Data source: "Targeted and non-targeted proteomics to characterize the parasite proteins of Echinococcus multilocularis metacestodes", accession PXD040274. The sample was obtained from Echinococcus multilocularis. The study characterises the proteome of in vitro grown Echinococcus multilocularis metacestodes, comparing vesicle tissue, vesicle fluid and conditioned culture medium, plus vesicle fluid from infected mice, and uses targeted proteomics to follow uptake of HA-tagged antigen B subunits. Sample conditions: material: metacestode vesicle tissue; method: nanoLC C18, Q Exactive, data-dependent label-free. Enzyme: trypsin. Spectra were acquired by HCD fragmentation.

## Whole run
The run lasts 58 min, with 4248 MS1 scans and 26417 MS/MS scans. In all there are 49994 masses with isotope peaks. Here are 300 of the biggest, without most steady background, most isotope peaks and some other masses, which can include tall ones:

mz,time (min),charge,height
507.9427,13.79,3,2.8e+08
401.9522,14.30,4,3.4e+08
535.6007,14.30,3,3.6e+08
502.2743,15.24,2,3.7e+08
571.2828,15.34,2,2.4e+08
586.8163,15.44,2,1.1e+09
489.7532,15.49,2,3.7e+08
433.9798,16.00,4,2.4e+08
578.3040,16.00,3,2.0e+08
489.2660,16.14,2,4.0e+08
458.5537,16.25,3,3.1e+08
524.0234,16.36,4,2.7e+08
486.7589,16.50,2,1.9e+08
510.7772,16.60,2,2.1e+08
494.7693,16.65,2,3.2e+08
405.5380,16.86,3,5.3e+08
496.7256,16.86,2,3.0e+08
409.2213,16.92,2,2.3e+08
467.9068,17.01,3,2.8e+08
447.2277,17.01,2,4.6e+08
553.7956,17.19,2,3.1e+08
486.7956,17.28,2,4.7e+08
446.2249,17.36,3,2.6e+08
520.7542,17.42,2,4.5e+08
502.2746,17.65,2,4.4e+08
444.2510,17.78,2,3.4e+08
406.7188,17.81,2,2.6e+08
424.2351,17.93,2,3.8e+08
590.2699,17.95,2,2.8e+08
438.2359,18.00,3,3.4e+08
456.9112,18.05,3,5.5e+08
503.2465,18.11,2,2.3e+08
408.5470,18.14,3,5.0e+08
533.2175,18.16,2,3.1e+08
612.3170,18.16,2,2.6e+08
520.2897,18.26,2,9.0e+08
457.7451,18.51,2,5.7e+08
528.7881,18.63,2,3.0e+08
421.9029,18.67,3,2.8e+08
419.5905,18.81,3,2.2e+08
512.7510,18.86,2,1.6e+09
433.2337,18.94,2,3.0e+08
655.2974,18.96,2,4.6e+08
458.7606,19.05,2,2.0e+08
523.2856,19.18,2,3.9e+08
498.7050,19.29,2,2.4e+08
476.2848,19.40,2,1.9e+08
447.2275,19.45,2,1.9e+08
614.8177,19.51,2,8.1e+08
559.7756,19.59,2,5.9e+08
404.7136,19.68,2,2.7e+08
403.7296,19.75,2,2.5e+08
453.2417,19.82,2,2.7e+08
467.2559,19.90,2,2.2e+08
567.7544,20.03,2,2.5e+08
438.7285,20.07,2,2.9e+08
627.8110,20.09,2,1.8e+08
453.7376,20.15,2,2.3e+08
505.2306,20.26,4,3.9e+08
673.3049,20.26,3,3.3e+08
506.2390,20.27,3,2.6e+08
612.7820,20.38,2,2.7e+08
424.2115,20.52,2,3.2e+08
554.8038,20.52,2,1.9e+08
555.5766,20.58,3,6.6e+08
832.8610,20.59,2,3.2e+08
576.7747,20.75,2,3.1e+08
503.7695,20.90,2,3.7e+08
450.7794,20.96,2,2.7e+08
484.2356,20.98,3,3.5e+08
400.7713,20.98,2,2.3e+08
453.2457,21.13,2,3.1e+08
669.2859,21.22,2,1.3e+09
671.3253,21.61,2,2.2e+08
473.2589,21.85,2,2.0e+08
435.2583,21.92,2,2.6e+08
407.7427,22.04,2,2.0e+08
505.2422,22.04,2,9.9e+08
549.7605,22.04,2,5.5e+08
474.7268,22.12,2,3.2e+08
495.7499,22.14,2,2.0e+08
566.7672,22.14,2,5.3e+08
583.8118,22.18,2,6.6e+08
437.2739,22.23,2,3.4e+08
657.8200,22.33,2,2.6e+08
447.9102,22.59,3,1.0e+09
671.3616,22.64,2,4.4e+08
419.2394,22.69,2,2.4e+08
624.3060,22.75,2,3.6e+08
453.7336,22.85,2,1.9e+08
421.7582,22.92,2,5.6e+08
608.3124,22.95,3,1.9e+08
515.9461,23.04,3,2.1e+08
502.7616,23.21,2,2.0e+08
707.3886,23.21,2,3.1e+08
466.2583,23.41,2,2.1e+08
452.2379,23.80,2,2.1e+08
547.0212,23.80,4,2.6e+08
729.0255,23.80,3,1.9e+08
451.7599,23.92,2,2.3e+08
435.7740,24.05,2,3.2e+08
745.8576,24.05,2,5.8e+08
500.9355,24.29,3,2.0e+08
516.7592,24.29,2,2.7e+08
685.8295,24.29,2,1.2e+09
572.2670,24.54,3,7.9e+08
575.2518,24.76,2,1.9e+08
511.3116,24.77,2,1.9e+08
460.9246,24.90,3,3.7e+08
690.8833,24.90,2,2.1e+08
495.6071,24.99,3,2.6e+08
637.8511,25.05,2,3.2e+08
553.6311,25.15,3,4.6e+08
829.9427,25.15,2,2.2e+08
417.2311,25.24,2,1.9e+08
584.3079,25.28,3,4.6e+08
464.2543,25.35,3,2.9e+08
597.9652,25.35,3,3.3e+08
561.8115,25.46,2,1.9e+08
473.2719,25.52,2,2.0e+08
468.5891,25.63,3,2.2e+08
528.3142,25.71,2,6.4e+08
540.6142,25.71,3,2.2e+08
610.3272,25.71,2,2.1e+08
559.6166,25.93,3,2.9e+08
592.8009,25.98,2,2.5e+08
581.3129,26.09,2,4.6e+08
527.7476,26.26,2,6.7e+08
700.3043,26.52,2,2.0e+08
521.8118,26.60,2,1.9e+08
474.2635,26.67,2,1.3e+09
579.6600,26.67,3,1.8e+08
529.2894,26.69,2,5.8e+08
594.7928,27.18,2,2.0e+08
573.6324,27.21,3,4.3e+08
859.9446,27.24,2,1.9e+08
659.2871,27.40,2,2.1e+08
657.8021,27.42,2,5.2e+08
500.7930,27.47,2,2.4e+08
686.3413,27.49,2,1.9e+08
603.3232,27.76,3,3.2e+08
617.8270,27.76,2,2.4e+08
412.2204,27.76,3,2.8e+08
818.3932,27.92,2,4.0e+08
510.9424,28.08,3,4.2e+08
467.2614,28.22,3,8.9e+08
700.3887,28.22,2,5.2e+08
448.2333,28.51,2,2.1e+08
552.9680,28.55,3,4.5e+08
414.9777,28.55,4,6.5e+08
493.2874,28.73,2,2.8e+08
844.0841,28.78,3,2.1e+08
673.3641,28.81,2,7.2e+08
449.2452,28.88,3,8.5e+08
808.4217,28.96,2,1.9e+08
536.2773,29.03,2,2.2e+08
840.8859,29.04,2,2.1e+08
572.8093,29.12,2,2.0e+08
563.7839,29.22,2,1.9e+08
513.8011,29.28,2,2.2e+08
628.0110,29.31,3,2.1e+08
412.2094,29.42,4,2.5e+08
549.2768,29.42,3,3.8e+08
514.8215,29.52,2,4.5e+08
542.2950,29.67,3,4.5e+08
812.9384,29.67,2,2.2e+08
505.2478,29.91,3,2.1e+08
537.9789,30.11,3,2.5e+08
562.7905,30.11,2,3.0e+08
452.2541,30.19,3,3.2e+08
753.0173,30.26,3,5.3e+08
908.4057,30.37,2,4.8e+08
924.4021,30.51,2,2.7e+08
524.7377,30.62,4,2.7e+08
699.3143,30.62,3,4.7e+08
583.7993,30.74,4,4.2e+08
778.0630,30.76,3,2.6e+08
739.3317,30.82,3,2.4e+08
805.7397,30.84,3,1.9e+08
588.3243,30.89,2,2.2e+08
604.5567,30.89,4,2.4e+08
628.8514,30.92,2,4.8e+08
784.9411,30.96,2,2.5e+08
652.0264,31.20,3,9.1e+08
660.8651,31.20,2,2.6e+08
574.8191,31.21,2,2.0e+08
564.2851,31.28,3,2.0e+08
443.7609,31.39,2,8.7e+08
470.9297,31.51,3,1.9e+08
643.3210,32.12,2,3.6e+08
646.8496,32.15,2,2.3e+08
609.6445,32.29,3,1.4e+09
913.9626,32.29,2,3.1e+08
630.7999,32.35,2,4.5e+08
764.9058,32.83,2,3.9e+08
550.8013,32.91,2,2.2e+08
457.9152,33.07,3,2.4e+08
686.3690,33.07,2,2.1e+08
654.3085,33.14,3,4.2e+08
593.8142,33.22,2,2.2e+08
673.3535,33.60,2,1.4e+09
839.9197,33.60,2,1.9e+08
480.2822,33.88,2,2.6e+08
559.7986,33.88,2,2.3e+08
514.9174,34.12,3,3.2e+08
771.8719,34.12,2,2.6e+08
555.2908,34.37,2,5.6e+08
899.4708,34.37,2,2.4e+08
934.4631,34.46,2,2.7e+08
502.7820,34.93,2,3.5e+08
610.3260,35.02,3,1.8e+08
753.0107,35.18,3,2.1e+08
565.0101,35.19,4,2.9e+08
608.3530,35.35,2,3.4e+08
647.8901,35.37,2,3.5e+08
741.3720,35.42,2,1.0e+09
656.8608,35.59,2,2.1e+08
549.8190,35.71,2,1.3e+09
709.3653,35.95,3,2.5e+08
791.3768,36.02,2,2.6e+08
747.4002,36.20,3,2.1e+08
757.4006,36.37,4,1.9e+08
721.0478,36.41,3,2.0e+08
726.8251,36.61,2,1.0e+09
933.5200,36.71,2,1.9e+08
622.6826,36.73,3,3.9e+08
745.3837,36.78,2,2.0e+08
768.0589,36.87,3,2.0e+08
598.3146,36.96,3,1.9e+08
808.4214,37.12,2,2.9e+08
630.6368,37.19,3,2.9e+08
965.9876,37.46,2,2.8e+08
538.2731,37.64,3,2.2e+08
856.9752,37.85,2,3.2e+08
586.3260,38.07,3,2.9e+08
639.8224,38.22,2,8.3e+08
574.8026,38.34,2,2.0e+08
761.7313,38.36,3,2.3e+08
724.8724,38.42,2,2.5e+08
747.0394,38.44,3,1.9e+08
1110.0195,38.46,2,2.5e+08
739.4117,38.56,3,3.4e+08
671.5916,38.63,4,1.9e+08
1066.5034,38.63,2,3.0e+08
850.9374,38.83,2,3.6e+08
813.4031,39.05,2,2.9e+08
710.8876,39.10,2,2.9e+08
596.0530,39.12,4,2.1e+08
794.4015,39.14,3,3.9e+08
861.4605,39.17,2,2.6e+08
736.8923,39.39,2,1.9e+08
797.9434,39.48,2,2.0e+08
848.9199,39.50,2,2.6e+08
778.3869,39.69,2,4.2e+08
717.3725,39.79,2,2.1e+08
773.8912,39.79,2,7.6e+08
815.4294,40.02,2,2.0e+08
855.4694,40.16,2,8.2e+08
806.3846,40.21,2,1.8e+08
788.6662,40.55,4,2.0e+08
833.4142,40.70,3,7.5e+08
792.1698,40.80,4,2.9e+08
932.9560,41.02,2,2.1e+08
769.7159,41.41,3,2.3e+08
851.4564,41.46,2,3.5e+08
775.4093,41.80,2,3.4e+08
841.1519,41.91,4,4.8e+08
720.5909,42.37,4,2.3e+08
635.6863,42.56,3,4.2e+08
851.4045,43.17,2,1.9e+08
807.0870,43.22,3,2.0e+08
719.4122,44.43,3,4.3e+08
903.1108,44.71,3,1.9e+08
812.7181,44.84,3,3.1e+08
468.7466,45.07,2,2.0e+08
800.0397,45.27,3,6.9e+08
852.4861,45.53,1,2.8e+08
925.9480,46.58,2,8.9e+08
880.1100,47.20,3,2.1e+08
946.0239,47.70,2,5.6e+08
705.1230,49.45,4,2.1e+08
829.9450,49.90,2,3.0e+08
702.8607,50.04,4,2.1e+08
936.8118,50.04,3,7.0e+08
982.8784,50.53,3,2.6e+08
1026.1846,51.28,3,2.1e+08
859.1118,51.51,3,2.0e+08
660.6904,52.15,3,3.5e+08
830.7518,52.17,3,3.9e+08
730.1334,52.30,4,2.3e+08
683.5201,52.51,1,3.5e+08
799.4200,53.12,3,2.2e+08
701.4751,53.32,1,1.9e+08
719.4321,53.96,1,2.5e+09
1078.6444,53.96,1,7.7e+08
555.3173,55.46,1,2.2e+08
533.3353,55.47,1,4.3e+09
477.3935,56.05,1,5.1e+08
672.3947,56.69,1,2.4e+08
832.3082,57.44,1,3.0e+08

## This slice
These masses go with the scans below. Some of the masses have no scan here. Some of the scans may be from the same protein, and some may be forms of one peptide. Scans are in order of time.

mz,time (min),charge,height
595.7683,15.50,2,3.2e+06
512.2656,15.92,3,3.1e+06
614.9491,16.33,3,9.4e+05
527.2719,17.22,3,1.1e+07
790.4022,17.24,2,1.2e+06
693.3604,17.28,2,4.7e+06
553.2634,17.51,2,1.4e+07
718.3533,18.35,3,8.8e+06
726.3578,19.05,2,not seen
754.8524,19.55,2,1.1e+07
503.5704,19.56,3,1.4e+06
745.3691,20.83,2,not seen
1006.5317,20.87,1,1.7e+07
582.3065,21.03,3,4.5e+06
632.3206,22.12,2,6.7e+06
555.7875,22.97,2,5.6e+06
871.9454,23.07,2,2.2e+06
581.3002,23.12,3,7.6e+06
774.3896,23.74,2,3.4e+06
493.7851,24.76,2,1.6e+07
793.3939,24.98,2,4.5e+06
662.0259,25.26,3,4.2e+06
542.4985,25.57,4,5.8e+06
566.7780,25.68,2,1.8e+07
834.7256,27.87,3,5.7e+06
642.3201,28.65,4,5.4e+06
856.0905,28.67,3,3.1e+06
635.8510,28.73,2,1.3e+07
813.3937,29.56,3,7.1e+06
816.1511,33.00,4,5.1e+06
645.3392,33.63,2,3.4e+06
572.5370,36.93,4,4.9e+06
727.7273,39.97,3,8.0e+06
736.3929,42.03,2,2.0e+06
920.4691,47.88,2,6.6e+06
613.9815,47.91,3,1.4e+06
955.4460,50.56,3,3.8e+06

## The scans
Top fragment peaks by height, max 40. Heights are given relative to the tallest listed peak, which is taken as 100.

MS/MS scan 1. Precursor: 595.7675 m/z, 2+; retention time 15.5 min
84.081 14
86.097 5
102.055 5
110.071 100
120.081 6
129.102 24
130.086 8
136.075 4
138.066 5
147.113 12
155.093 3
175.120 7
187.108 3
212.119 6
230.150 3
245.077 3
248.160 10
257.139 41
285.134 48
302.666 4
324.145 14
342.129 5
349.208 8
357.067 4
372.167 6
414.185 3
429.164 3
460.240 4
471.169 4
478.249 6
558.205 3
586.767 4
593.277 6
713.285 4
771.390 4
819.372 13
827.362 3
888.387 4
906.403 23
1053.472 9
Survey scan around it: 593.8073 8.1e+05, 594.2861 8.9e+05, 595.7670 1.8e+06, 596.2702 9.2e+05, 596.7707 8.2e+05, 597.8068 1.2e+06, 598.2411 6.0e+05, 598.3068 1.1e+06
Proposed sequence: HFSPEDETTK
Conf.: high
Other candidates: none close
Interpreted peaks:
84.08,imm K-NH3
102.06,imm E
110.07,imm H
120.08,imm F
129.10,y(1)-H2O
130.09,y(1)-NH3
147.11,y(1)
230.15,y(2)-H2O
245.08,int. ED
248.16,y(2)
257.14,a(2)
285.13,b(2)
342.13,int. PED
349.21,y(3)
372.17,b(3)
429.16,int. SPED
460.24,y(4)-H2O
471.17,int. PEDE
478.25,y(4)
586.77,prec-H2O^2
593.28,y(5)
713.29,b(6)
819.37,y(7)
888.39,y(8)-H2O
906.40,y(8)
1053.47,y(9)

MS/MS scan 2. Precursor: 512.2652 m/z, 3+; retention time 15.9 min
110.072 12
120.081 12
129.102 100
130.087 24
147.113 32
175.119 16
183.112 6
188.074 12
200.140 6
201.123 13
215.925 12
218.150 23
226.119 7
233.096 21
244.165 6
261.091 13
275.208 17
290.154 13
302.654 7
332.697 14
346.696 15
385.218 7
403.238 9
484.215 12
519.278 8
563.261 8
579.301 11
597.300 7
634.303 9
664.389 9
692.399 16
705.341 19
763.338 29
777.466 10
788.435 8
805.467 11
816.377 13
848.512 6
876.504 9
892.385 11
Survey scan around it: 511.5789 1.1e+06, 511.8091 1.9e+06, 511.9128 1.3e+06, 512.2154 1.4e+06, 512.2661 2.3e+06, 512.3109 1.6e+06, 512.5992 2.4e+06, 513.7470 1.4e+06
Proposed sequence: LKEVTMQADEDKK
Conf.: fairly high
Other candidates: none close
Interpreted peaks:
129.10,y(1)-H2O
130.09,y(1)-NH3
147.11,y(1)
275.21,y(2)
519.28,y(4)
634.30,y(5)
705.34,y(6)
816.38,y(7)-NH3

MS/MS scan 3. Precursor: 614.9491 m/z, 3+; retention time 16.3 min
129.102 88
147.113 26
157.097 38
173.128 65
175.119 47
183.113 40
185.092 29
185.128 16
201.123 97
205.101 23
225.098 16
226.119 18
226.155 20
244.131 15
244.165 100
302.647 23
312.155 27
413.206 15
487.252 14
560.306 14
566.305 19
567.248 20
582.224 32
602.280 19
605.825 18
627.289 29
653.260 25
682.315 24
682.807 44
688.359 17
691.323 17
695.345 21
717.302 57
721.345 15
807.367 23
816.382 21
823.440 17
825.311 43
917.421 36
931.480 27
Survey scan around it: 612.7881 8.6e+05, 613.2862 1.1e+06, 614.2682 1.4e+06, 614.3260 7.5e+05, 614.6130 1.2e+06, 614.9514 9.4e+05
Proposed sequence: EVTMQADEDKKNYDR picked at isotope +1
Conf.: high
Other candidates: none close
Interpreted peaks:
175.12,y(1)
201.12,a(2)
312.16,b(3)-H2O
567.25,y(4)
627.29,y(10)^2
682.32,y(11)-H2O^2
682.81,y(11)-NH3^2
691.32,y(11)^2
695.35,y(5)
807.37,y(13)^2
823.44,y(6)

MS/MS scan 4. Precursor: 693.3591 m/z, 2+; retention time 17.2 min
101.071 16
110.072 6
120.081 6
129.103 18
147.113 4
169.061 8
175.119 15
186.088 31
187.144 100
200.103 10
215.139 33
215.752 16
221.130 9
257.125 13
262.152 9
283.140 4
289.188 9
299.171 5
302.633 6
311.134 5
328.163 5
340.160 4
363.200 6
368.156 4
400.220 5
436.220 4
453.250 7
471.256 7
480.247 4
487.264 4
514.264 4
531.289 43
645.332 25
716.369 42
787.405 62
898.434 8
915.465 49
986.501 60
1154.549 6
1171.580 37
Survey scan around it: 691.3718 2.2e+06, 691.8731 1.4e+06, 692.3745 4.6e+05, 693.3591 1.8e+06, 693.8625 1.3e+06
Proposed sequence: TIGQAQAANPATSR
Conf.: high
Other candidates: none close
Interpreted peaks:
101.07,imm Q
175.12,y(1)
186.09,int. GQ
187.14,a(2)
200.10,int. QA
215.14,b(2)
257.13,int. GQA
262.15,y(2)
283.14,int. ANP
299.17,int. IGQ
328.16,int. QAQ
363.20,y(3)
400.22,b(4)
453.25,b(5)-H2O
471.26,b(5)
514.26,y(5)-NH3
531.29,y(5)
645.33,y(6)
716.37,y(7)
787.41,y(8)
898.43,y(9)-NH3
915.47,y(9)
986.50,y(10)
1154.55,y(12)-NH3
1171.58,y(12)

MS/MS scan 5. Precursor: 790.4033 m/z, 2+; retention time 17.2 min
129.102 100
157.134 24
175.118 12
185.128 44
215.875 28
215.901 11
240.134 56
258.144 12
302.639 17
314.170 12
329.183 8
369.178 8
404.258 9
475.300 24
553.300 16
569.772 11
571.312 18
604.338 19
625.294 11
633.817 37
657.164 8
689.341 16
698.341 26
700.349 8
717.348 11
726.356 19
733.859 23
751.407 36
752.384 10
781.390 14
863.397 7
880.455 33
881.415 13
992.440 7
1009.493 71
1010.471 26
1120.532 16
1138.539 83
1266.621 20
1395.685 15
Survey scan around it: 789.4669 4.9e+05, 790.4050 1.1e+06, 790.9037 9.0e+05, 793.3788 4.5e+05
Proposed sequence: LAEKEEEFEATRK
Conf.: high
Other candidates: none close
Interpreted peaks:
129.10,y(1)-H2O
157.13,a(2)
185.13,b(2)
240.13,int. EK-H2O
258.14,int. EK
314.17,b(3)
329.18,int. AEK
404.26,y(3)
475.30,y(4)
553.30,b(5)-H2O
569.77,y(9)^2
571.31,b(5)
604.34,y(5)
633.82,y(10)^2
689.34,y(11)-H2O^2
698.34,y(11)^2
700.35,b(6)
717.35,b(12)^2
733.86,y(12)^2
751.41,y(6)
781.39,prec-H2O^2
880.46,y(7)
1009.49,y(8)
1120.53,y(9)-H2O
1138.54,y(9)
1266.62,y(10)
1395.69,y(11)

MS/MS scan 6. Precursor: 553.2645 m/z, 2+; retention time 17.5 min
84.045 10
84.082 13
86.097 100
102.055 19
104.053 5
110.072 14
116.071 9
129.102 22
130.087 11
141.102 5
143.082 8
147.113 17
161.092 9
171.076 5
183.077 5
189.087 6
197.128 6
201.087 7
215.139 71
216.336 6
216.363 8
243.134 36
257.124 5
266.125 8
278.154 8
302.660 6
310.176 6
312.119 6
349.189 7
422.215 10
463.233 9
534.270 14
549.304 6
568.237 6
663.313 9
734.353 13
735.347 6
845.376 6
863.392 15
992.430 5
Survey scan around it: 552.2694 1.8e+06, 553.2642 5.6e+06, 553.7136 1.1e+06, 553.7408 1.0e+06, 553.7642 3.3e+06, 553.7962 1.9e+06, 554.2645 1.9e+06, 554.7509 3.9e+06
Proposed sequence: LEEAEANAMK
Conf.: high
Other candidates: none close
Interpreted peaks:
84.05,imm E-H2O
84.08,imm K-NH3
86.10,imm L/I
102.06,imm E
104.05,imm M
129.10,y(1)-H2O
130.09,y(1)-NH3
147.11,y(1)
183.08,int. EA-H2O
201.09,int. EA
215.14,a(2)
243.13,b(2)
257.12,int. ANA
278.15,y(2)
349.19,y(3)
463.23,y(4)
534.27,y(5)
663.31,y(6)
734.35,y(7)
845.38,y(8)-H2O
863.39,y(8)
992.43,y(9)

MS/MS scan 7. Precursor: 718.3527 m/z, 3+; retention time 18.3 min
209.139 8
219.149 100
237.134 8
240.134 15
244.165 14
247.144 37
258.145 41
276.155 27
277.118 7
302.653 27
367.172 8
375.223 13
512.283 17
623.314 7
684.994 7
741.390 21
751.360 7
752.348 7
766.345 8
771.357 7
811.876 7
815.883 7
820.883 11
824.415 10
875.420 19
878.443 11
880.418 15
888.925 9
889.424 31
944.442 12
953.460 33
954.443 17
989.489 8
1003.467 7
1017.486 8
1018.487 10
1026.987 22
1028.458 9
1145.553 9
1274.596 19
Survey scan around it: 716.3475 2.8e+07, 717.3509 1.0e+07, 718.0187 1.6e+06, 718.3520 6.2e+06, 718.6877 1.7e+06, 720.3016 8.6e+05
Proposed sequence: VFEEVRQEQEHTQHVEK picked at isotope +1
Conf.: high
Other candidates: none close
Interpreted peaks:
209.14,int. HV-CO
219.15,a(2)
237.13,int. HV
247.14,b(2)
258.15,y(2)-H2O
276.16,y(2)
277.12,int. FE
367.17,int. HTQ
375.22,y(3)
512.28,y(4)
623.31,y(5)-NH3
684.99,y(16)^3
741.39,y(6)
811.88,b(13)-H2O^2
820.88,b(13)^2
824.42,y(13)^2
878.44,y(7)
880.42,b(14)-H2O^2
888.93,y(14)^2
889.42,b(14)^2
944.44,y(15)-H2O^2
953.46,y(15)^2
989.49,y(8)-H2O
1003.47,b(16)^2
1017.49,b(8)
1018.49,y(16)-NH3^2
1026.99,y(16)^2
1145.55,b(9)
1274.60,b(10)

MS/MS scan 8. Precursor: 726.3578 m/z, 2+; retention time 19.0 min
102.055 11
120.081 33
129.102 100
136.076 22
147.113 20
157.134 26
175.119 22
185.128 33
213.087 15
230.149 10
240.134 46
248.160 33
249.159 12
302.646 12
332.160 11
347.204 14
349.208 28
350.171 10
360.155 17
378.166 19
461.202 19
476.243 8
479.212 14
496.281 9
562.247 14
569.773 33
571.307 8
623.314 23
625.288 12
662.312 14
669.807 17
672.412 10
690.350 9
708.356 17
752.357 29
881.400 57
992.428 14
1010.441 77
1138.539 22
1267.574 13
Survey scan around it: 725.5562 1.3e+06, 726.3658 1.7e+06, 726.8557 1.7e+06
Against scan 5, the neutral mass is about 128.09 Da lighter. Shared peaks include that scan's b(2) and b(5). Moved by the same mass: that scan's y(4) to 347.20 (y(3) here), y(5) to 476.24 (y(4) here), y(6) to 623.31 (y(5) here), y(7) to 752.36 (y(6) here), y(8) to 881.40 (y(7) here).
Proposed sequence: LAEKEEEFEATR
Conf.: high
Other candidates: none close
Interpreted peaks:
102.06,imm E
120.08,imm F
157.13,a(2)
175.12,y(1)
185.13,b(2)
347.20,y(3)
476.24,y(4)
569.77,y(9)^2
571.31,b(5)
623.31,y(5)
625.29,y(10)-H2O^2
669.81,y(11)^2
752.36,y(6)
881.40,y(7)
992.43,y(8)-H2O
1010.44,y(8)
1138.54,y(9)
1267.57,y(10)

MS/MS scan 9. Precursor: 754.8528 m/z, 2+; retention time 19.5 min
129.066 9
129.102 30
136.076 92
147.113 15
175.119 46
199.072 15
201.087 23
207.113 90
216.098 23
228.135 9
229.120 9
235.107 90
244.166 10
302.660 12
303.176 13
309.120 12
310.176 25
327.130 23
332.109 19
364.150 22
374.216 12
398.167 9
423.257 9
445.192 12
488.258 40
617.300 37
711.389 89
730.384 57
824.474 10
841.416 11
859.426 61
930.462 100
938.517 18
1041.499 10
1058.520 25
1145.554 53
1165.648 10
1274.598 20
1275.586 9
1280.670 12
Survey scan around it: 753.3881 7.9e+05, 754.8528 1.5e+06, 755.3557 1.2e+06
Proposed sequence: YAESQAELENAQR
Conf.: high
Other candidates: none close
Interpreted peaks:
136.08,imm Y
175.12,y(1)
201.09,int. AE
207.11,a(2)
216.10,int. SQ
235.11,b(2)
303.18,y(2)
364.15,b(3)
374.22,y(3)
488.26,y(4)
617.30,y(5)
730.38,y(6)
841.42,y(7)-H2O
859.43,y(7)
930.46,y(8)
1041.50,y(9)-NH3
1058.52,y(9)
1145.55,y(10)
1274.60,y(11)

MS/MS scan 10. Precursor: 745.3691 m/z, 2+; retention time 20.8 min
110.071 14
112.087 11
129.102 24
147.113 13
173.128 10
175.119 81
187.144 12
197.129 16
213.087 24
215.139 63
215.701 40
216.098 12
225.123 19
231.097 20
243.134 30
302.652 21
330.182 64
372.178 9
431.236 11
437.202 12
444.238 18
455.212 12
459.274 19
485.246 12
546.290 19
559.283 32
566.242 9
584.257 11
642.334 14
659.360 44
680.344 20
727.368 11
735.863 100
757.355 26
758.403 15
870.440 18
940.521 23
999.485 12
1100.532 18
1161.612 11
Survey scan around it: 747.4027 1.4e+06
Proposed sequence: ELETELDAEQRR picked at isotope +1
Conf.: high
Other candidates: none close
Interpreted peaks:
112.09,imm R-NH3
175.12,y(1)
213.09,int. ET-H2O
215.14,a(2)
225.12,b(2)-H2O
231.10,int. ET
243.13,b(2)
372.18,b(3)
444.24,y(7)^2
455.21,b(4)-H2O
459.27,y(3)
485.25,int. AEQR
559.28,y(9)^2
584.26,b(5)-H2O
642.33,y(5)-NH3
659.36,y(5)
680.34,y(11)^2
735.86,prec-H2O^2
757.36,y(6)-NH3
870.44,y(7)-NH3
999.49,y(8)-NH3
1100.53,y(9)-NH3

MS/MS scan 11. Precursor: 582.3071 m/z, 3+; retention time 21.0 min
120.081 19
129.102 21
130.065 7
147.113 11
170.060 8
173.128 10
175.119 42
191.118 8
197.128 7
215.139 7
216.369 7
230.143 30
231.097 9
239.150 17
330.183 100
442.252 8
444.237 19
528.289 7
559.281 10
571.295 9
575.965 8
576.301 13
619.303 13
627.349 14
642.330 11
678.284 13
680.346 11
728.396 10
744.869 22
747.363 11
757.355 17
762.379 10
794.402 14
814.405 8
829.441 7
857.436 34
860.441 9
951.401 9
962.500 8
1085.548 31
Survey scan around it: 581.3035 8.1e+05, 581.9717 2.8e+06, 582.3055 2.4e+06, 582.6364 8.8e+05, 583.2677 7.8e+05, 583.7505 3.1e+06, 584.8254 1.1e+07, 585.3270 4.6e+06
Proposed sequence: VRELETELDAEQRR picked at isotope +1
Conf.: high
Other candidates: none close
Interpreted peaks:
120.08,b(2)-NH3^2
175.12,y(1)
230.14,y(3)^2
231.10,int. ET
239.15,b(2)-NH3
330.18,y(5)^2
442.25,y(3)-NH3
444.24,y(7)^2
559.28,y(9)^2
571.30,y(4)-NH3
575.97,prec-H2O^3
576.30,prec-NH3^3
627.35,b(5)
642.33,y(5)-NH3
680.35,y(11)^2
728.40,b(6)
744.87,y(12)^2
757.36,y(6)-NH3
814.41,y(13)-NH3^2
829.44,a(7)
857.44,b(7)
1085.55,b(9)

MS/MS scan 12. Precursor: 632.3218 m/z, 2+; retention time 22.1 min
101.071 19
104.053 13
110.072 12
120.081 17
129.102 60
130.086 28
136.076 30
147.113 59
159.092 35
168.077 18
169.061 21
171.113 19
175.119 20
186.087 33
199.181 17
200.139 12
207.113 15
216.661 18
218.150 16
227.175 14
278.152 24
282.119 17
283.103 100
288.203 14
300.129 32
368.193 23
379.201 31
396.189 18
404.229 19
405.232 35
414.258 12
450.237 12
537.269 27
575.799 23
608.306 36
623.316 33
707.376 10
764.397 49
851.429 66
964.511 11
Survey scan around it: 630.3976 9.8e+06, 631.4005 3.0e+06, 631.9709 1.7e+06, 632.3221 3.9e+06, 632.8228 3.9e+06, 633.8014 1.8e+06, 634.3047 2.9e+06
Proposed sequence: QGNLSGVASATMK
Conf.: high
Other candidates: none close
Interpreted peaks:
101.07,a(1)
104.05,imm M
129.10,y(1)-H2O
130.09,y(1)-NH3
147.11,y(1)
168.08,b(2)-H2O
169.06,b(2)-NH3
171.11,int. VA
186.09,b(2)
278.15,y(2)
282.12,b(3)-H2O
283.10,b(3)-NH3
300.13,b(3)
379.20,y(3)
396.19,b(4)-NH3
450.24,y(4)
537.27,y(5)
608.31,y(6)
623.32,prec-H2O^2
707.38,y(7)
764.40,y(8)
851.43,y(9)
964.51,y(10)

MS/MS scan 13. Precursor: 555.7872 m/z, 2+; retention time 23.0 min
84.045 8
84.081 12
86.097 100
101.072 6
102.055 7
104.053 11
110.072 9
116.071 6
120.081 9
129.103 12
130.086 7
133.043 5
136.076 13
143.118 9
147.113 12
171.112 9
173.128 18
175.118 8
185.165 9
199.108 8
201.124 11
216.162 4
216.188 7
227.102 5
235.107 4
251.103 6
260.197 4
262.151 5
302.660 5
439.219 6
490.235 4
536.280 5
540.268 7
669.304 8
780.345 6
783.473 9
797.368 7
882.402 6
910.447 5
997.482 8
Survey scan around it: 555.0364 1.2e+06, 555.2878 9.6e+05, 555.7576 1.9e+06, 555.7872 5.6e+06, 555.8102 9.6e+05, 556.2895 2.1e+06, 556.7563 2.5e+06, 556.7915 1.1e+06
Proposed sequence: ISLQETYEK
Conf.: high
Other candidates: none close
Interpreted peaks:
84.05,imm E-H2O
84.08,imm K-NH3
86.10,imm L/I
101.07,imm Q
102.06,imm E
129.10,y(1)-H2O
130.09,y(1)-NH3
136.08,imm Y
147.11,y(1)
173.13,a(2)
201.12,b(2)
439.22,y(3)
490.24,y(8)-H2O^2
540.27,y(4)
669.30,y(5)
780.35,y(6)-NH3
797.37,y(6)
910.45,y(7)
997.48,y(8)

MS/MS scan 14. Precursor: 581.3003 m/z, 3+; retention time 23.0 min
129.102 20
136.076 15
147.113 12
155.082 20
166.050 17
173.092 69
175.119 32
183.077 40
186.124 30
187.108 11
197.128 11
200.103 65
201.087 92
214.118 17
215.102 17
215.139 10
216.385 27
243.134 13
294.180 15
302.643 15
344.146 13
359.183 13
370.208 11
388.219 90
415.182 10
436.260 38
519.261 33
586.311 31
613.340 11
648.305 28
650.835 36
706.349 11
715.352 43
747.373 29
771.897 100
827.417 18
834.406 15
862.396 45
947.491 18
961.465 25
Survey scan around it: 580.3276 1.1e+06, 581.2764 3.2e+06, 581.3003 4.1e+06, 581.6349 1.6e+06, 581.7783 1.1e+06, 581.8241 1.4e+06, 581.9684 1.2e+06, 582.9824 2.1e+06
Proposed sequence: AQLEEANDQIEAVRR
Conf.: fairly high
Other candidates: none close
Interpreted peaks:
175.12,y(1)
183.08,b(2)-NH3
200.10,b(2)
436.26,y(7)^2
586.31,y(10)^2
613.34,y(5)-NH3
650.84,y(11)^2
706.35,y(12)-H2O^2
715.35,y(12)^2
771.90,y(13)^2
827.42,y(14)-NH3^2
Likely interfering peptide: AEVDVEMPSGK [z=2] - y(1) 147.11, b(2) 201.09, y(4) 388.22, b(4) 415.18, y(5) 519.26, y(6) 648.31, y(7) 747.37, y(8) 862.40, y(9) 961.47

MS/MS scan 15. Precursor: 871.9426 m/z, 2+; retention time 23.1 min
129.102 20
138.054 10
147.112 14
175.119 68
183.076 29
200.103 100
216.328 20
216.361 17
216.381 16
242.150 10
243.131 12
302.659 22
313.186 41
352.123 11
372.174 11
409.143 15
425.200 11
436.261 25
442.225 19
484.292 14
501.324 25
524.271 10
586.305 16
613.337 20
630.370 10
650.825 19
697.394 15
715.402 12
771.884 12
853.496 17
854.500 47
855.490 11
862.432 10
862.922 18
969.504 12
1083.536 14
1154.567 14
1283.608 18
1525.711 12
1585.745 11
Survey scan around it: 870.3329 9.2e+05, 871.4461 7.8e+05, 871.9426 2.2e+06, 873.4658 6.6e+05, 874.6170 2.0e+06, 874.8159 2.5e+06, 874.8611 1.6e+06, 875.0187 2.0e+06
Proposed sequence: AQLEEANDQIEAVRR picked at isotope +1
Conf.: high
Other candidates: none close
Interpreted peaks:
175.12,y(1)
183.08,b(2)-NH3
200.10,b(2)
242.15,int. QL
243.13,int. LE
313.19,b(3)
372.17,int. LEE
425.20,b(4)-NH3
436.26,y(7)^2
442.23,b(4)
484.29,y(4)-NH3
501.32,y(4)
586.31,y(10)^2
613.34,y(5)-NH3
630.37,y(5)
650.83,y(11)^2
771.88,y(13)^2
853.50,y(7)-H2O
854.50,y(7)-NH3
862.43,prec-H2O^2
862.92,prec-NH3^2
969.50,y(8)-NH3
1083.54,y(9)-NH3

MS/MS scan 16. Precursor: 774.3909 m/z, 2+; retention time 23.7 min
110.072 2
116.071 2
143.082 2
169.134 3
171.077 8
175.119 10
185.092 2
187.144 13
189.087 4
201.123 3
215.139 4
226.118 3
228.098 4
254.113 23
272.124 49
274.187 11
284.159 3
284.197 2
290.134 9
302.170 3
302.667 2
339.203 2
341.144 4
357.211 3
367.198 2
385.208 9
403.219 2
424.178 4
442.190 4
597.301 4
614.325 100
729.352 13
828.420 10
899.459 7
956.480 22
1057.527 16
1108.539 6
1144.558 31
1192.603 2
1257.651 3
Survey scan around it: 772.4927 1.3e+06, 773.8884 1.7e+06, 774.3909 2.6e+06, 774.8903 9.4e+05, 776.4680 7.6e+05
Proposed sequence: STTISTGAVDPNEVR picked at isotope +1
Conf.: high
Other candidates: none close
Interpreted peaks:
171.08,b(2)-H2O
175.12,y(1)
187.14,int. TI-CO
189.09,b(2)
201.12,int. IS
215.14,int. TI
272.12,b(3)-H2O
274.19,y(2)
284.16,int. TIS-H2O
290.13,b(3)
302.17,int. TIS
341.14,int. PNE
385.21,b(4)-H2O
403.22,b(4)
597.30,y(5)-NH3
614.33,y(5)
729.35,y(6)
828.42,y(7)
899.46,y(8)
956.48,y(9)
1057.53,y(10)
1144.56,b(12)
1257.65,y(12)

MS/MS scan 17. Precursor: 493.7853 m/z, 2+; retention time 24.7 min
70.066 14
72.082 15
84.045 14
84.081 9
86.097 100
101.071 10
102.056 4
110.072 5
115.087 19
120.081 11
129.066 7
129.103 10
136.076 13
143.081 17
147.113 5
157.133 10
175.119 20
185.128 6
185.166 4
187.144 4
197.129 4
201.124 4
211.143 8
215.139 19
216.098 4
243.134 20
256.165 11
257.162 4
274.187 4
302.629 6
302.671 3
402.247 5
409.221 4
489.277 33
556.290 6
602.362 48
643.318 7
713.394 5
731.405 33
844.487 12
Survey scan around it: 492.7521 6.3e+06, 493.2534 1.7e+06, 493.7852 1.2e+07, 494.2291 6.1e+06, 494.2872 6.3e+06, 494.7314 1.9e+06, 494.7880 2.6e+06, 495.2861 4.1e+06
Proposed sequence: AALELSQVR
Conf.: high
Other candidates: none close
Interpreted peaks:
72.08,imm V
84.05,imm E-H2O
86.10,imm L/I
101.07,imm Q
102.06,imm E
115.09,a(2)
143.08,b(2)
157.13,int. AL-CO
175.12,y(1)
185.13,int. AL
201.12,int. LS
215.14,int. LE-CO
216.10,int. SQ
243.13,int. LE
256.17,b(3)
257.16,y(2)-NH3
274.19,y(2)
402.25,y(3)
489.28,y(4)
602.36,y(5)
731.41,y(6)
844.49,y(7)

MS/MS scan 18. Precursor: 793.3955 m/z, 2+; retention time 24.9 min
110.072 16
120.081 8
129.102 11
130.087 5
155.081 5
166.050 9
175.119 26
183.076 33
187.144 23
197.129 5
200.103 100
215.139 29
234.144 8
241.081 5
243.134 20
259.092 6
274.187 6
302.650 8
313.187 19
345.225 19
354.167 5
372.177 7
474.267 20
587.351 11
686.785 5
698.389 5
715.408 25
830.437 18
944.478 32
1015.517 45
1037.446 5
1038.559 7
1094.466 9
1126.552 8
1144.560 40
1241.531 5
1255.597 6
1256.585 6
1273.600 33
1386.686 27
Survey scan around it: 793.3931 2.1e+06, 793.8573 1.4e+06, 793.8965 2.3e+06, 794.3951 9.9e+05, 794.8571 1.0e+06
Proposed sequence: AQLEEANDQIEAVR
Conf.: high
Other candidates: none close
Interpreted peaks:
175.12,y(1)
183.08,b(2)-NH3
200.10,b(2)
215.14,int. LE-CO
241.08,int. EE-H2O
243.13,int. LE
259.09,int. EE
274.19,y(2)
313.19,b(3)
345.23,y(3)
354.17,int. LEE-H2O
372.18,int. LEE
474.27,y(4)
587.35,y(5)
698.39,y(6)-NH3
715.41,y(6)
830.44,y(7)
944.48,y(8)
1015.52,y(9)
1126.55,y(10)-H2O
1144.56,y(10)
1255.60,y(11)-H2O
1256.59,y(11)-NH3
1273.60,y(11)
1386.69,y(12)

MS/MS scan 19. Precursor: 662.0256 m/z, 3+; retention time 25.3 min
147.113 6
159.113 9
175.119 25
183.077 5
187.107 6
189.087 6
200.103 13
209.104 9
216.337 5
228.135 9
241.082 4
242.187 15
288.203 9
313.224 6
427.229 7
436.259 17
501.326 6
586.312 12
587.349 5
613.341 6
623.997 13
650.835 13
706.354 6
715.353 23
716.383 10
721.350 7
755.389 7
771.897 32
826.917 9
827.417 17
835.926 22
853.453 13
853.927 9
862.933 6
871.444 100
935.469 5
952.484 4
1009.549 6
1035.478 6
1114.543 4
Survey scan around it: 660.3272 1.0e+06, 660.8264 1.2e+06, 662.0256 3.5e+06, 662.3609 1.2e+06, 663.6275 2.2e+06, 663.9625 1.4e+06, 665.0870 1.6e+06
Proposed sequence: LKAQLEEANDQIEAVRR picked at isotope +1
Conf.: high
Other candidates: none close
Interpreted peaks:
175.12,y(1)
200.10,int. AQ
242.19,b(2)
313.22,b(3)
436.26,y(7)^2
501.33,y(4)
586.31,y(10)^2
613.34,y(5)-NH3
624.00,y(16)^3
650.84,y(11)^2
706.35,y(12)-H2O^2
715.35,y(12)^2
771.90,y(13)^2
827.42,y(14)-NH3^2
835.93,y(14)^2
862.93,y(15)-NH3^2
871.44,y(15)^2

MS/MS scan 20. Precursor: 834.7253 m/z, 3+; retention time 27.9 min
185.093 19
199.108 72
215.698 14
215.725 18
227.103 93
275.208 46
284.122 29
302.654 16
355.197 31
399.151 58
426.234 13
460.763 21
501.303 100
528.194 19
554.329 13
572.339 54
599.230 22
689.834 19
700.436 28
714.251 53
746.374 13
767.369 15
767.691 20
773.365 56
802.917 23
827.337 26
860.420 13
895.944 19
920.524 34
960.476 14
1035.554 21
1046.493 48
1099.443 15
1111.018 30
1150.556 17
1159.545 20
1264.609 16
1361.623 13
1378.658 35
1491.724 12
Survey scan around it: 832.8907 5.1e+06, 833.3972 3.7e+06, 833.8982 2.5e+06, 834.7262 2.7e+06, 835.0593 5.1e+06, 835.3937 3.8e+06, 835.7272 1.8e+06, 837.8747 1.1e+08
Proposed sequence: [+42.0106]-AAPEGDEADLLNNDDGYKAPEKK
Conf.: high
Other candidates: none close
Interpreted peaks:
185.09,b(2)
199.11,int. PE-CO
227.10,int. PE
275.21,y(2)
284.12,int. PEG
355.20,int. PEK
399.15,int. PEGD
426.23,int. KAPE
460.76,y(8)^2
501.30,y(4)
528.19,int. PEGDE
554.33,y(5)-H2O
572.34,y(5)
599.23,int. PEGDEA
689.83,y(12)^2
700.44,y(6)
746.37,y(13)^2
773.37,y(21)^3
802.92,y(14)^2
860.42,y(15)^2
895.94,y(16)^2
920.52,y(8)
960.48,y(17)^2
1035.55,y(9)
1046.49,y(19)^2
1111.02,y(20)^2
1150.56,y(10)
1159.55,y(21)^2
1264.61,y(11)
1361.62,y(12)-NH3
1378.66,y(12)
1491.72,y(13)

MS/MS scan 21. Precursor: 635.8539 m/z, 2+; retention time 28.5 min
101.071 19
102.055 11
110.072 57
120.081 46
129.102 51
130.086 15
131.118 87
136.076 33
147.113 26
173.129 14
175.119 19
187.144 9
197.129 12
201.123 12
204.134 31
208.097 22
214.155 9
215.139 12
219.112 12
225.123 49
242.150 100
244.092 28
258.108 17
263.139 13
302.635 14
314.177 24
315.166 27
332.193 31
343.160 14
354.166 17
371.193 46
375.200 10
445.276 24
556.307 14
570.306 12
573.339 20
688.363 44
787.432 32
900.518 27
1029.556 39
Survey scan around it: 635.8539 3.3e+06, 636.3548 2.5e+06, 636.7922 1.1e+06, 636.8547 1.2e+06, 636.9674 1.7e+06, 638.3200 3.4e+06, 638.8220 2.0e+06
Proposed sequence: LQELVDQLQGK
Conf.: high
Other candidates: none close
Interpreted peaks:
101.07,imm Q
102.06,imm E
129.10,y(1)-H2O
130.09,y(1)-NH3
147.11,y(1)
204.13,y(2)
214.16,a(2)
225.12,b(2)-NH3
242.15,b(2)
244.09,int. DQ
258.11,int. QE
315.17,y(3)-NH3
332.19,y(3)
343.16,int. VDQ
354.17,b(3)-NH3
371.19,b(3)
445.28,y(4)
556.31,y(5)-NH3
570.31,y(10)-H2O^2
573.34,y(5)
688.36,y(6)
787.43,y(7)
900.52,y(8)
1029.56,y(9)

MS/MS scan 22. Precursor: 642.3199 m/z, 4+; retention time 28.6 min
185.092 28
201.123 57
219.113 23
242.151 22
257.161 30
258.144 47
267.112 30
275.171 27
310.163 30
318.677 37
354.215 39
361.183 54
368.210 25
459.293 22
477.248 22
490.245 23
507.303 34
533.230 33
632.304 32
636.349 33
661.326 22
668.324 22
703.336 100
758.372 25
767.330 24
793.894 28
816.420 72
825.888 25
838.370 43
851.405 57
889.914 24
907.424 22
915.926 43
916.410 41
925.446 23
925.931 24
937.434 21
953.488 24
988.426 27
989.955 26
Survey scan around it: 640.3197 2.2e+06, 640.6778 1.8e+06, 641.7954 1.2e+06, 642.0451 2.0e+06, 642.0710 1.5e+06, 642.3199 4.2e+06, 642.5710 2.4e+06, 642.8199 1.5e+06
Proposed sequence: KIQHEVEDAEERADQAEQALQK picked at isotope +1
Conf.: high
Other candidates: none close
Interpreted peaks:
242.15,int. IQ
257.16,y(2)-H2O
258.14,y(2)-NH3
275.17,y(2)
310.16,b(5)-NH3^2
318.68,b(5)^2
368.21,b(6)^2
459.29,y(4)
490.25,b(8)^2
507.30,b(4)
636.35,b(5)
758.37,y(13)^2
793.89,y(14)^2
825.89,b(14)^2
851.41,y(15)^2
889.91,b(15)^2
915.93,y(16)^2
989.96,b(17)^2

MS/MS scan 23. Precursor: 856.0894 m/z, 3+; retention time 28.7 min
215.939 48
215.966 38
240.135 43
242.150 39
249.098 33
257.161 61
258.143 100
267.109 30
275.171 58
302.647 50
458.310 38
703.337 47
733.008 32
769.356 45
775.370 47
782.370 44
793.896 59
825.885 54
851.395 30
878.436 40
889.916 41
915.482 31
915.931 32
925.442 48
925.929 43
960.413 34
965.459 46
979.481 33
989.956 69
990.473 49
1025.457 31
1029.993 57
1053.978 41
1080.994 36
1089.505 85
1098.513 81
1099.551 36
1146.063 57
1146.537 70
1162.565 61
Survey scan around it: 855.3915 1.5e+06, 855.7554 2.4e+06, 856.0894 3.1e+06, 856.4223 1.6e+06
Proposed sequence: KIQHEVEDAEERADQAEQALQK picked at isotope +1
Conf.: high
Other candidates: none close
Interpreted peaks:
242.15,int. IQ
249.10,int. HE-H2O
257.16,y(2)-H2O
258.14,y(2)-NH3
267.11,int. HE
275.17,y(2)
793.90,y(14)^2
825.89,b(14)^2
851.40,y(15)^2
889.92,b(15)^2
915.48,y(8)
915.93,y(16)^2
925.44,b(16)^2
965.46,y(17)^2
979.48,b(8)
989.96,b(17)^2
1029.99,y(18)^2
1053.98,b(18)^2
1080.99,b(19)-NH3^2
1089.51,b(19)^2
1098.51,y(19)^2
1146.06,b(20)^2

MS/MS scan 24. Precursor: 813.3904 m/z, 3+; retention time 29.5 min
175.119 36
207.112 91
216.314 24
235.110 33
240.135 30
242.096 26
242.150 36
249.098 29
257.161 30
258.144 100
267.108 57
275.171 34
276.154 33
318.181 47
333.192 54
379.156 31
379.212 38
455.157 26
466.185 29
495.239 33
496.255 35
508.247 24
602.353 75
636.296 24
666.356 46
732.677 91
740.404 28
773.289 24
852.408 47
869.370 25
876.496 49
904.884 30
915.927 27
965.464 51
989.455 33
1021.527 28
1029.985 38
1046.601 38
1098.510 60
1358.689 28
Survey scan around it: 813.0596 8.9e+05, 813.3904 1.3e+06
Proposed sequence: IQHEVEDAEERADQAEQALQK picked at isotope +1
Conf.: fairly high
Other candidates: none close
Interpreted peaks:
242.15,b(2)
257.16,y(2)-H2O
258.14,y(2)-NH3
275.17,y(2)
379.21,b(3)
508.25,b(4)
732.68,y(19)^3
915.93,y(16)^2
965.46,y(17)^2
1029.99,y(18)^2
1098.51,y(19)^2

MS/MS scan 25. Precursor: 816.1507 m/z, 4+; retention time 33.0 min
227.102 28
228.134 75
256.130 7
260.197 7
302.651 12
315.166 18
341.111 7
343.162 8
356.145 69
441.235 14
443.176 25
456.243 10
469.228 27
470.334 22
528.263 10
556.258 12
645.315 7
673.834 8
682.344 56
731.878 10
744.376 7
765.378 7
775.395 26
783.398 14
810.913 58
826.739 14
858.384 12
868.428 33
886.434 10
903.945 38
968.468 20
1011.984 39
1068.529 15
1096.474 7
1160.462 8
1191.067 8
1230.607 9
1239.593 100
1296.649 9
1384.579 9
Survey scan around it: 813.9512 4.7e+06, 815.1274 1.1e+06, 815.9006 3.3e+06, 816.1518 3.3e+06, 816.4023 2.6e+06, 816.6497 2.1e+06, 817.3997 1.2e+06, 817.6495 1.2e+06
Proposed sequence: NLSPEEIPSSALSEADASVPSHRPGNSLNER picked at isotope +1
Conf.: high
Other candidates: none close
Interpreted peaks:
227.10,int. PE
228.13,b(2)
315.17,b(3)
343.16,int. PSSA
356.15,int. PEE
443.18,int. SPEE
456.24,int. PSSAL
469.23,int. PEEI
673.83,y(12)-NH3^2
682.34,y(12)^2
731.88,y(13)^2
765.38,y(22)^3
775.40,y(14)^2
810.91,y(15)^2
826.74,y(24)^3
868.43,y(16)^2
886.43,y(8)
903.95,y(17)^2
968.47,y(18)^2
1011.98,y(19)^2
1068.53,y(20)^2
1191.07,y(23)^2
1230.61,y(24)-H2O^2
1239.59,y(24)^2

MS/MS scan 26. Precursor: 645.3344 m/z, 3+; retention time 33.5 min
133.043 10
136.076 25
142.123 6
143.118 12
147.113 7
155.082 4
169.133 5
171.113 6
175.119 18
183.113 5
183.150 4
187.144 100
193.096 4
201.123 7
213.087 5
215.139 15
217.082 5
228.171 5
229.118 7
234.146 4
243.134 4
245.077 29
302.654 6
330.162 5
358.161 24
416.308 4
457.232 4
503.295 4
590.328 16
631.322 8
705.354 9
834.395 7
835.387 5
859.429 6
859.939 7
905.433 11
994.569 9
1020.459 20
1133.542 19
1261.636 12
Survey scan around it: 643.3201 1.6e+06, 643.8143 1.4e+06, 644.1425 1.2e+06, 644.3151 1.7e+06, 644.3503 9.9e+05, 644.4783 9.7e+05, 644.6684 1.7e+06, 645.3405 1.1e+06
Proposed sequence: TIDELVKLDAEDSSLQR picked at isotope +2
Conf.: high
Other candidates: none close
Interpreted peaks:
175.12,y(1)
183.11,int. SL-H2O
187.14,a(2)
201.12,int. SL
215.14,b(2)
217.08,int. DE-CO
228.17,int. VK
229.12,int. ID
243.13,int. EL
245.08,int. DE
330.16,b(3)
358.16,int. IDE
457.23,int. DELV
503.30,y(4)
590.33,y(5)
631.32,y(11)^2
705.35,y(6)
834.40,y(7)
859.43,y(15)^2
905.43,y(8)
1020.46,y(9)
1133.54,y(10)
1261.64,y(11)

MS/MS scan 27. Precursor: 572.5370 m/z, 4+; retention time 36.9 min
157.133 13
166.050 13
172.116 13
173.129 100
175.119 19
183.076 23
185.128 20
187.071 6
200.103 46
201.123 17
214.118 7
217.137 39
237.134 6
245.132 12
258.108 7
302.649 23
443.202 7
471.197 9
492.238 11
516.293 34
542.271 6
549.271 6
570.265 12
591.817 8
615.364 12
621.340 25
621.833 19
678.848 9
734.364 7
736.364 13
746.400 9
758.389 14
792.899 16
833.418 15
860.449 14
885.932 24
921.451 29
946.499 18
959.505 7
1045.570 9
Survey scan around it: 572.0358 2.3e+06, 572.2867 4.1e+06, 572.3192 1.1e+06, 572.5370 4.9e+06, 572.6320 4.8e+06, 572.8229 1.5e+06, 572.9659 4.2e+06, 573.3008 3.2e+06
Proposed sequence: AQMLAGELDDLRTHLETSER picked at isotope +2
Conf.: high
Other candidates: none close
Interpreted peaks:
175.12,y(1)
183.08,b(2)-NH3
200.10,b(2)
258.11,int. AGE
492.24,y(4)
621.34,y(10)^2
678.85,y(11)^2
734.36,y(6)
736.36,y(12)^2
792.90,y(13)^2
885.93,y(15)^2
921.45,y(16)^2

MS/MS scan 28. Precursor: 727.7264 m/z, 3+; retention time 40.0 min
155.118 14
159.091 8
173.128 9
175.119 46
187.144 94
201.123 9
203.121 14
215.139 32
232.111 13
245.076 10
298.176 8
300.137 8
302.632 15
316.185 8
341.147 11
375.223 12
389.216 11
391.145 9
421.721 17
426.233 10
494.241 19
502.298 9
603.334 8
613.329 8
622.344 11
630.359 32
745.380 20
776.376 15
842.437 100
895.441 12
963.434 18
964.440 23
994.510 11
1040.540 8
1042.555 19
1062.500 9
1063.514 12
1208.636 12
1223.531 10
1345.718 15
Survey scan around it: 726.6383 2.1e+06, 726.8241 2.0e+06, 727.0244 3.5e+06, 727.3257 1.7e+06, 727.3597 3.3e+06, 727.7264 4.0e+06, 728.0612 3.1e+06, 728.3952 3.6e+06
Proposed sequence: TLTLNGHVGFVSLPDQIVDR
Conf.: high
Other candidates: none close
Interpreted peaks:
173.13,int. SL-CO
175.12,y(1)
187.14,a(2)
201.12,int. SL
215.14,b(2)
298.18,b(3)-H2O
316.19,b(3)
341.15,int. PDQ
389.22,y(3)
421.72,y(7)^2
502.30,y(4)
613.33,y(5)-NH3
630.36,y(5)
745.38,y(6)
842.44,y(7)
1040.54,b(10)
1042.56,y(9)
1208.64,b(12)-H2O
1345.72,y(12)
Likely interfering peptide: TGPAVLTIESADEYEDIVEK [z=3] - y(3) 375.22, b(5) 426.23, y(5) 603.33, y(7) 895.44

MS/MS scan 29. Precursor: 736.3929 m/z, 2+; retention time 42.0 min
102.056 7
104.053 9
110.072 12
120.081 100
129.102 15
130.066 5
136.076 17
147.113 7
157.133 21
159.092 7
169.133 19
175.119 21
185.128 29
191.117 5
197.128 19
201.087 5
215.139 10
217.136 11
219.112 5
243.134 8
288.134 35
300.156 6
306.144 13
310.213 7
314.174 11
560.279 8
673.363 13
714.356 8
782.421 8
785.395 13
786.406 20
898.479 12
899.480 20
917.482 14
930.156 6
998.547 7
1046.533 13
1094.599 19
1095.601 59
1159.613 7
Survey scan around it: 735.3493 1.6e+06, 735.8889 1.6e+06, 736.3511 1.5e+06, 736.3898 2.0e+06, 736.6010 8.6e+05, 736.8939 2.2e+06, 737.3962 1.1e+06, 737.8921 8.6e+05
Proposed sequence: ASFAPVLASGFTFR picked at isotope +1
Conf.: fairly high
Other candidates: none close
Interpreted peaks:
120.08,imm F
175.12,y(1)
288.13,b(3)-H2O
306.14,b(3)
310.21,int. PVL
714.36,y(6)
785.40,y(7)
898.48,y(8)
899.48,y(8) iso1
1094.60,y(10)
1095.60,y(10) iso1

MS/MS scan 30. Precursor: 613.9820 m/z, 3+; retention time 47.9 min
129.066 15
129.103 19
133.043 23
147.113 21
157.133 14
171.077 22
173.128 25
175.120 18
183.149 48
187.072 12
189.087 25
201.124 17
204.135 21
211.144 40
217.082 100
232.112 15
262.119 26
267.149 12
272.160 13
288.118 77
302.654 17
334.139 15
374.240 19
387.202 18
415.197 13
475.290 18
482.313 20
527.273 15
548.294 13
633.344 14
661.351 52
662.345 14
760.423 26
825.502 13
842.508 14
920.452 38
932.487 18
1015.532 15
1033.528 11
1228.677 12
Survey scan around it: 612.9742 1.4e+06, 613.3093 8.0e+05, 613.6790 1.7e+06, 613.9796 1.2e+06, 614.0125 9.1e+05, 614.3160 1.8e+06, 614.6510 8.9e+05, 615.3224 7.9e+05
Proposed sequence: EGFVFNILC[+57.0215]VGETGLGK
Conf.: high
Other candidates: none close
Interpreted peaks:
129.10,y(1)-H2O
133.04,imm C(cam)
147.11,y(1)
187.07,b(2)
204.14,y(2)
272.16,int. TGL
288.12,int. GET
334.14,b(3)
374.24,y(4)
415.20,b(4)-H2O
475.29,y(5)
661.35,y(7)
760.42,y(8)
920.45,y(9)
1015.53,y(10)-H2O
1033.53,y(10)

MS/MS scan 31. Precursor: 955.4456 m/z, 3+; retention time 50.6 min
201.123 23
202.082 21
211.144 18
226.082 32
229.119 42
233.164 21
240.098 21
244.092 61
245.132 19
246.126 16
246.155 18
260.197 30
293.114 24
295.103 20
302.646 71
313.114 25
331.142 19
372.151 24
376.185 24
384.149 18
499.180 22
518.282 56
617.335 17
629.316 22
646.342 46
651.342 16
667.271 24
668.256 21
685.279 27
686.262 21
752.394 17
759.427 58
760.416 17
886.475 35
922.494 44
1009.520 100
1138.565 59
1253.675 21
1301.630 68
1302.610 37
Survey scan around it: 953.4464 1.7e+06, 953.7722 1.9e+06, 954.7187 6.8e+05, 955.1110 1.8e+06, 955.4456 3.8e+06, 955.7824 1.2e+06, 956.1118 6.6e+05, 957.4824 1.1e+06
Proposed sequence: ENSADSVVEFLDQQYESYLQEELK picked at isotope +1
Conf.: fairly high
Other candidates: none close
Interpreted peaks:
201.12,int. VE-CO
202.08,int. NS
226.08,b(2)-H2O
229.12,int. VE
244.09,b(2)
260.20,y(2)
293.11,int. YE
313.11,b(3)-H2O
372.15,int. DQQ
376.19,int. VEF
384.15,b(4)-H2O
499.18,b(5)-H2O
518.28,y(4)
629.32,y(5)-NH3
646.34,y(5)
685.28,b(7)-H2O
686.26,b(7)-NH3
759.43,y(6)
922.49,y(7)
1009.52,y(8)
1138.57,y(9)
1301.63,y(10)

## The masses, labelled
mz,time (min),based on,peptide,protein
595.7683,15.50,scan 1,HFSPEDETTK,UBX domain-containing protein 4 (A0A068YCS6)
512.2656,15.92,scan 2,LKEVTMQADEDKK,Myosin heavy chain (A0A068YE18)
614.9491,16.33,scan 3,EVTMQADEDKKNYDR picked at isotope +1,Myosin heavy chain (A0A068YE18)
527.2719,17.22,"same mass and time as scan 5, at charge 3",LAEKEEEFEATRK,Myosin heavy chain (A0A068YE18)
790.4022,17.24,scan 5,LAEKEEEFEATRK,Myosin heavy chain (A0A068YE18)
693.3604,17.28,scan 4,TIGQAQAANPATSR,UBX domain-containing protein 4 (A0A068YCS6)
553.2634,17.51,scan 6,LEEAEANAMK,Myosin heavy chain (A0A068YE18)
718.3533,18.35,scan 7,VFEEVRQEQEHTQHVEK picked at isotope +1,Myosin heavy chain (A0A068YE18)
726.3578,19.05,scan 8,LAEKEEEFEATR,Myosin heavy chain (A0A068YE18)
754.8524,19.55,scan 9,YAESQAELENAQR,Myosin heavy chain (A0A068YE18)
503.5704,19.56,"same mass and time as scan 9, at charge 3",YAESQAELENAQR,Myosin heavy chain (A0A068YE18)
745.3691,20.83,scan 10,ELETELDAEQRR picked at isotope +1,Myosin heavy chain (A0A068YE18)
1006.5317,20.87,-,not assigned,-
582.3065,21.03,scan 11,VRELETELDAEQRR picked at isotope +1,Myosin heavy chain (A0A068YE18)
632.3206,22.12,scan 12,QGNLSGVASATMK,Septin (A0A068Y4G4)
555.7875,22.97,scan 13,ISLQETYEK,Septin (A0A068Y4G4)
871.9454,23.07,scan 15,AQLEEANDQIEAVRR picked at isotope +1,Myosin heavy chain (A0A068YE18)
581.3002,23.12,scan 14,AQLEEANDQIEAVRR,Myosin heavy chain (A0A068YE18)
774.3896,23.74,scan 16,STTISTGAVDPNEVR picked at isotope +1,UBX domain-containing protein 4 (A0A068YCS6)
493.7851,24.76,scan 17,AALELSQVR,Myosin heavy chain (A0A068YE18)
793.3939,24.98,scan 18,AQLEEANDQIEAVR,Myosin heavy chain (A0A068YE18)
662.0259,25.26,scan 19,LKAQLEEANDQIEAVRR picked at isotope +1,Myosin heavy chain (A0A068YE18)
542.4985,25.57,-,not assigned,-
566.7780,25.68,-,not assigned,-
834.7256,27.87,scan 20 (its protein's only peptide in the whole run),[+42.0106]-AAPEGDEADLLNNDDGYKAPEKK,Rho gdp dissociation inhibitor (A0A068YG11) (rests on one peptide)
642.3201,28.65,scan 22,KIQHEVEDAEERADQAEQALQK picked at isotope +1,Myosin heavy chain (A0A068YE18)
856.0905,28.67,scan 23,KIQHEVEDAEERADQAEQALQK picked at isotope +1,Myosin heavy chain (A0A068YE18)
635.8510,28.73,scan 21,LQELVDQLQGK,Myosin heavy chain (A0A068YE18)
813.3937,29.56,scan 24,IQHEVEDAEERADQAEQALQK picked at isotope +1,Myosin heavy chain (A0A068YE18)
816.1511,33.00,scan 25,NLSPEEIPSSALSEADASVPSHRPGNSLNER picked at isotope +1,UBX domain-containing protein 4 (A0A068YCS6)
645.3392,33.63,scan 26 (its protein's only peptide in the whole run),TIDELVKLDAEDSSLQR picked at isotope +2,Rho gdp dissociation inhibitor (A0A068YG11) (rests on one peptide)
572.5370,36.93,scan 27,AQMLAGELDDLRTHLETSER picked at isotope +2,Myosin heavy chain (A0A068YE18)
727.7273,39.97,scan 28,TLTLNGHVGFVSLPDQIVDR,Septin (A0A068Y4G4)
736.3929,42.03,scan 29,ASFAPVLASGFTFR picked at isotope +1,UBX domain-containing protein 4 (A0A068YCS6)
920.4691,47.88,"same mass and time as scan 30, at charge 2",EGFVFNILC[+57.0215]VGETGLGK,Septin (A0A068Y4G4)
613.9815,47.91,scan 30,EGFVFNILC[+57.0215]VGETGLGK,Septin (A0A068Y4G4)
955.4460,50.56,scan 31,ENSADSVVEFLDQQYESYLQEELK picked at isotope +1,Septin (A0A068Y4G4)

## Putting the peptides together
- Scans 1, 4, 16, 25 and 29: 5 peptides of UBX domain-containing protein 4 (EmuJ_000870300, A0A068YCS6). These scans cover residues 225-255, 349-363, 416-429, 438-447 and 527-540 of its 615 residues.
- Scans 2, 3, 5, 6, 7, 8, 9, 10, 11, 14, 15, 17, 18, 19, 21, 22, 23, 24 and 27: 17 peptides of Myosin heavy chain (EmuJ_000920900, A0A068YE18). These scans cover residues 1445-1457, 1469-1485, 1546-1554, 1561-1573, 1663-1682, 1750-1766, 1782-1791, 1804-1817, 1832-1859 and 1883-1904 of its 1950 residues.
- Scans 12, 13, 28, 30 and 31: 5 peptides of Septin (EmuJ_000722500, A0A068Y4G4). These scans cover residues 15-34, 38-54, 111-134, 313-321 and 403-415 of its 459 residues.
- Scans 20 and 26: 2 peptides of Rho gdp dissociation inhibitor (EmuJ_001152900, A0A068YG11). These scans cover residues 2-41 of its 231 residues.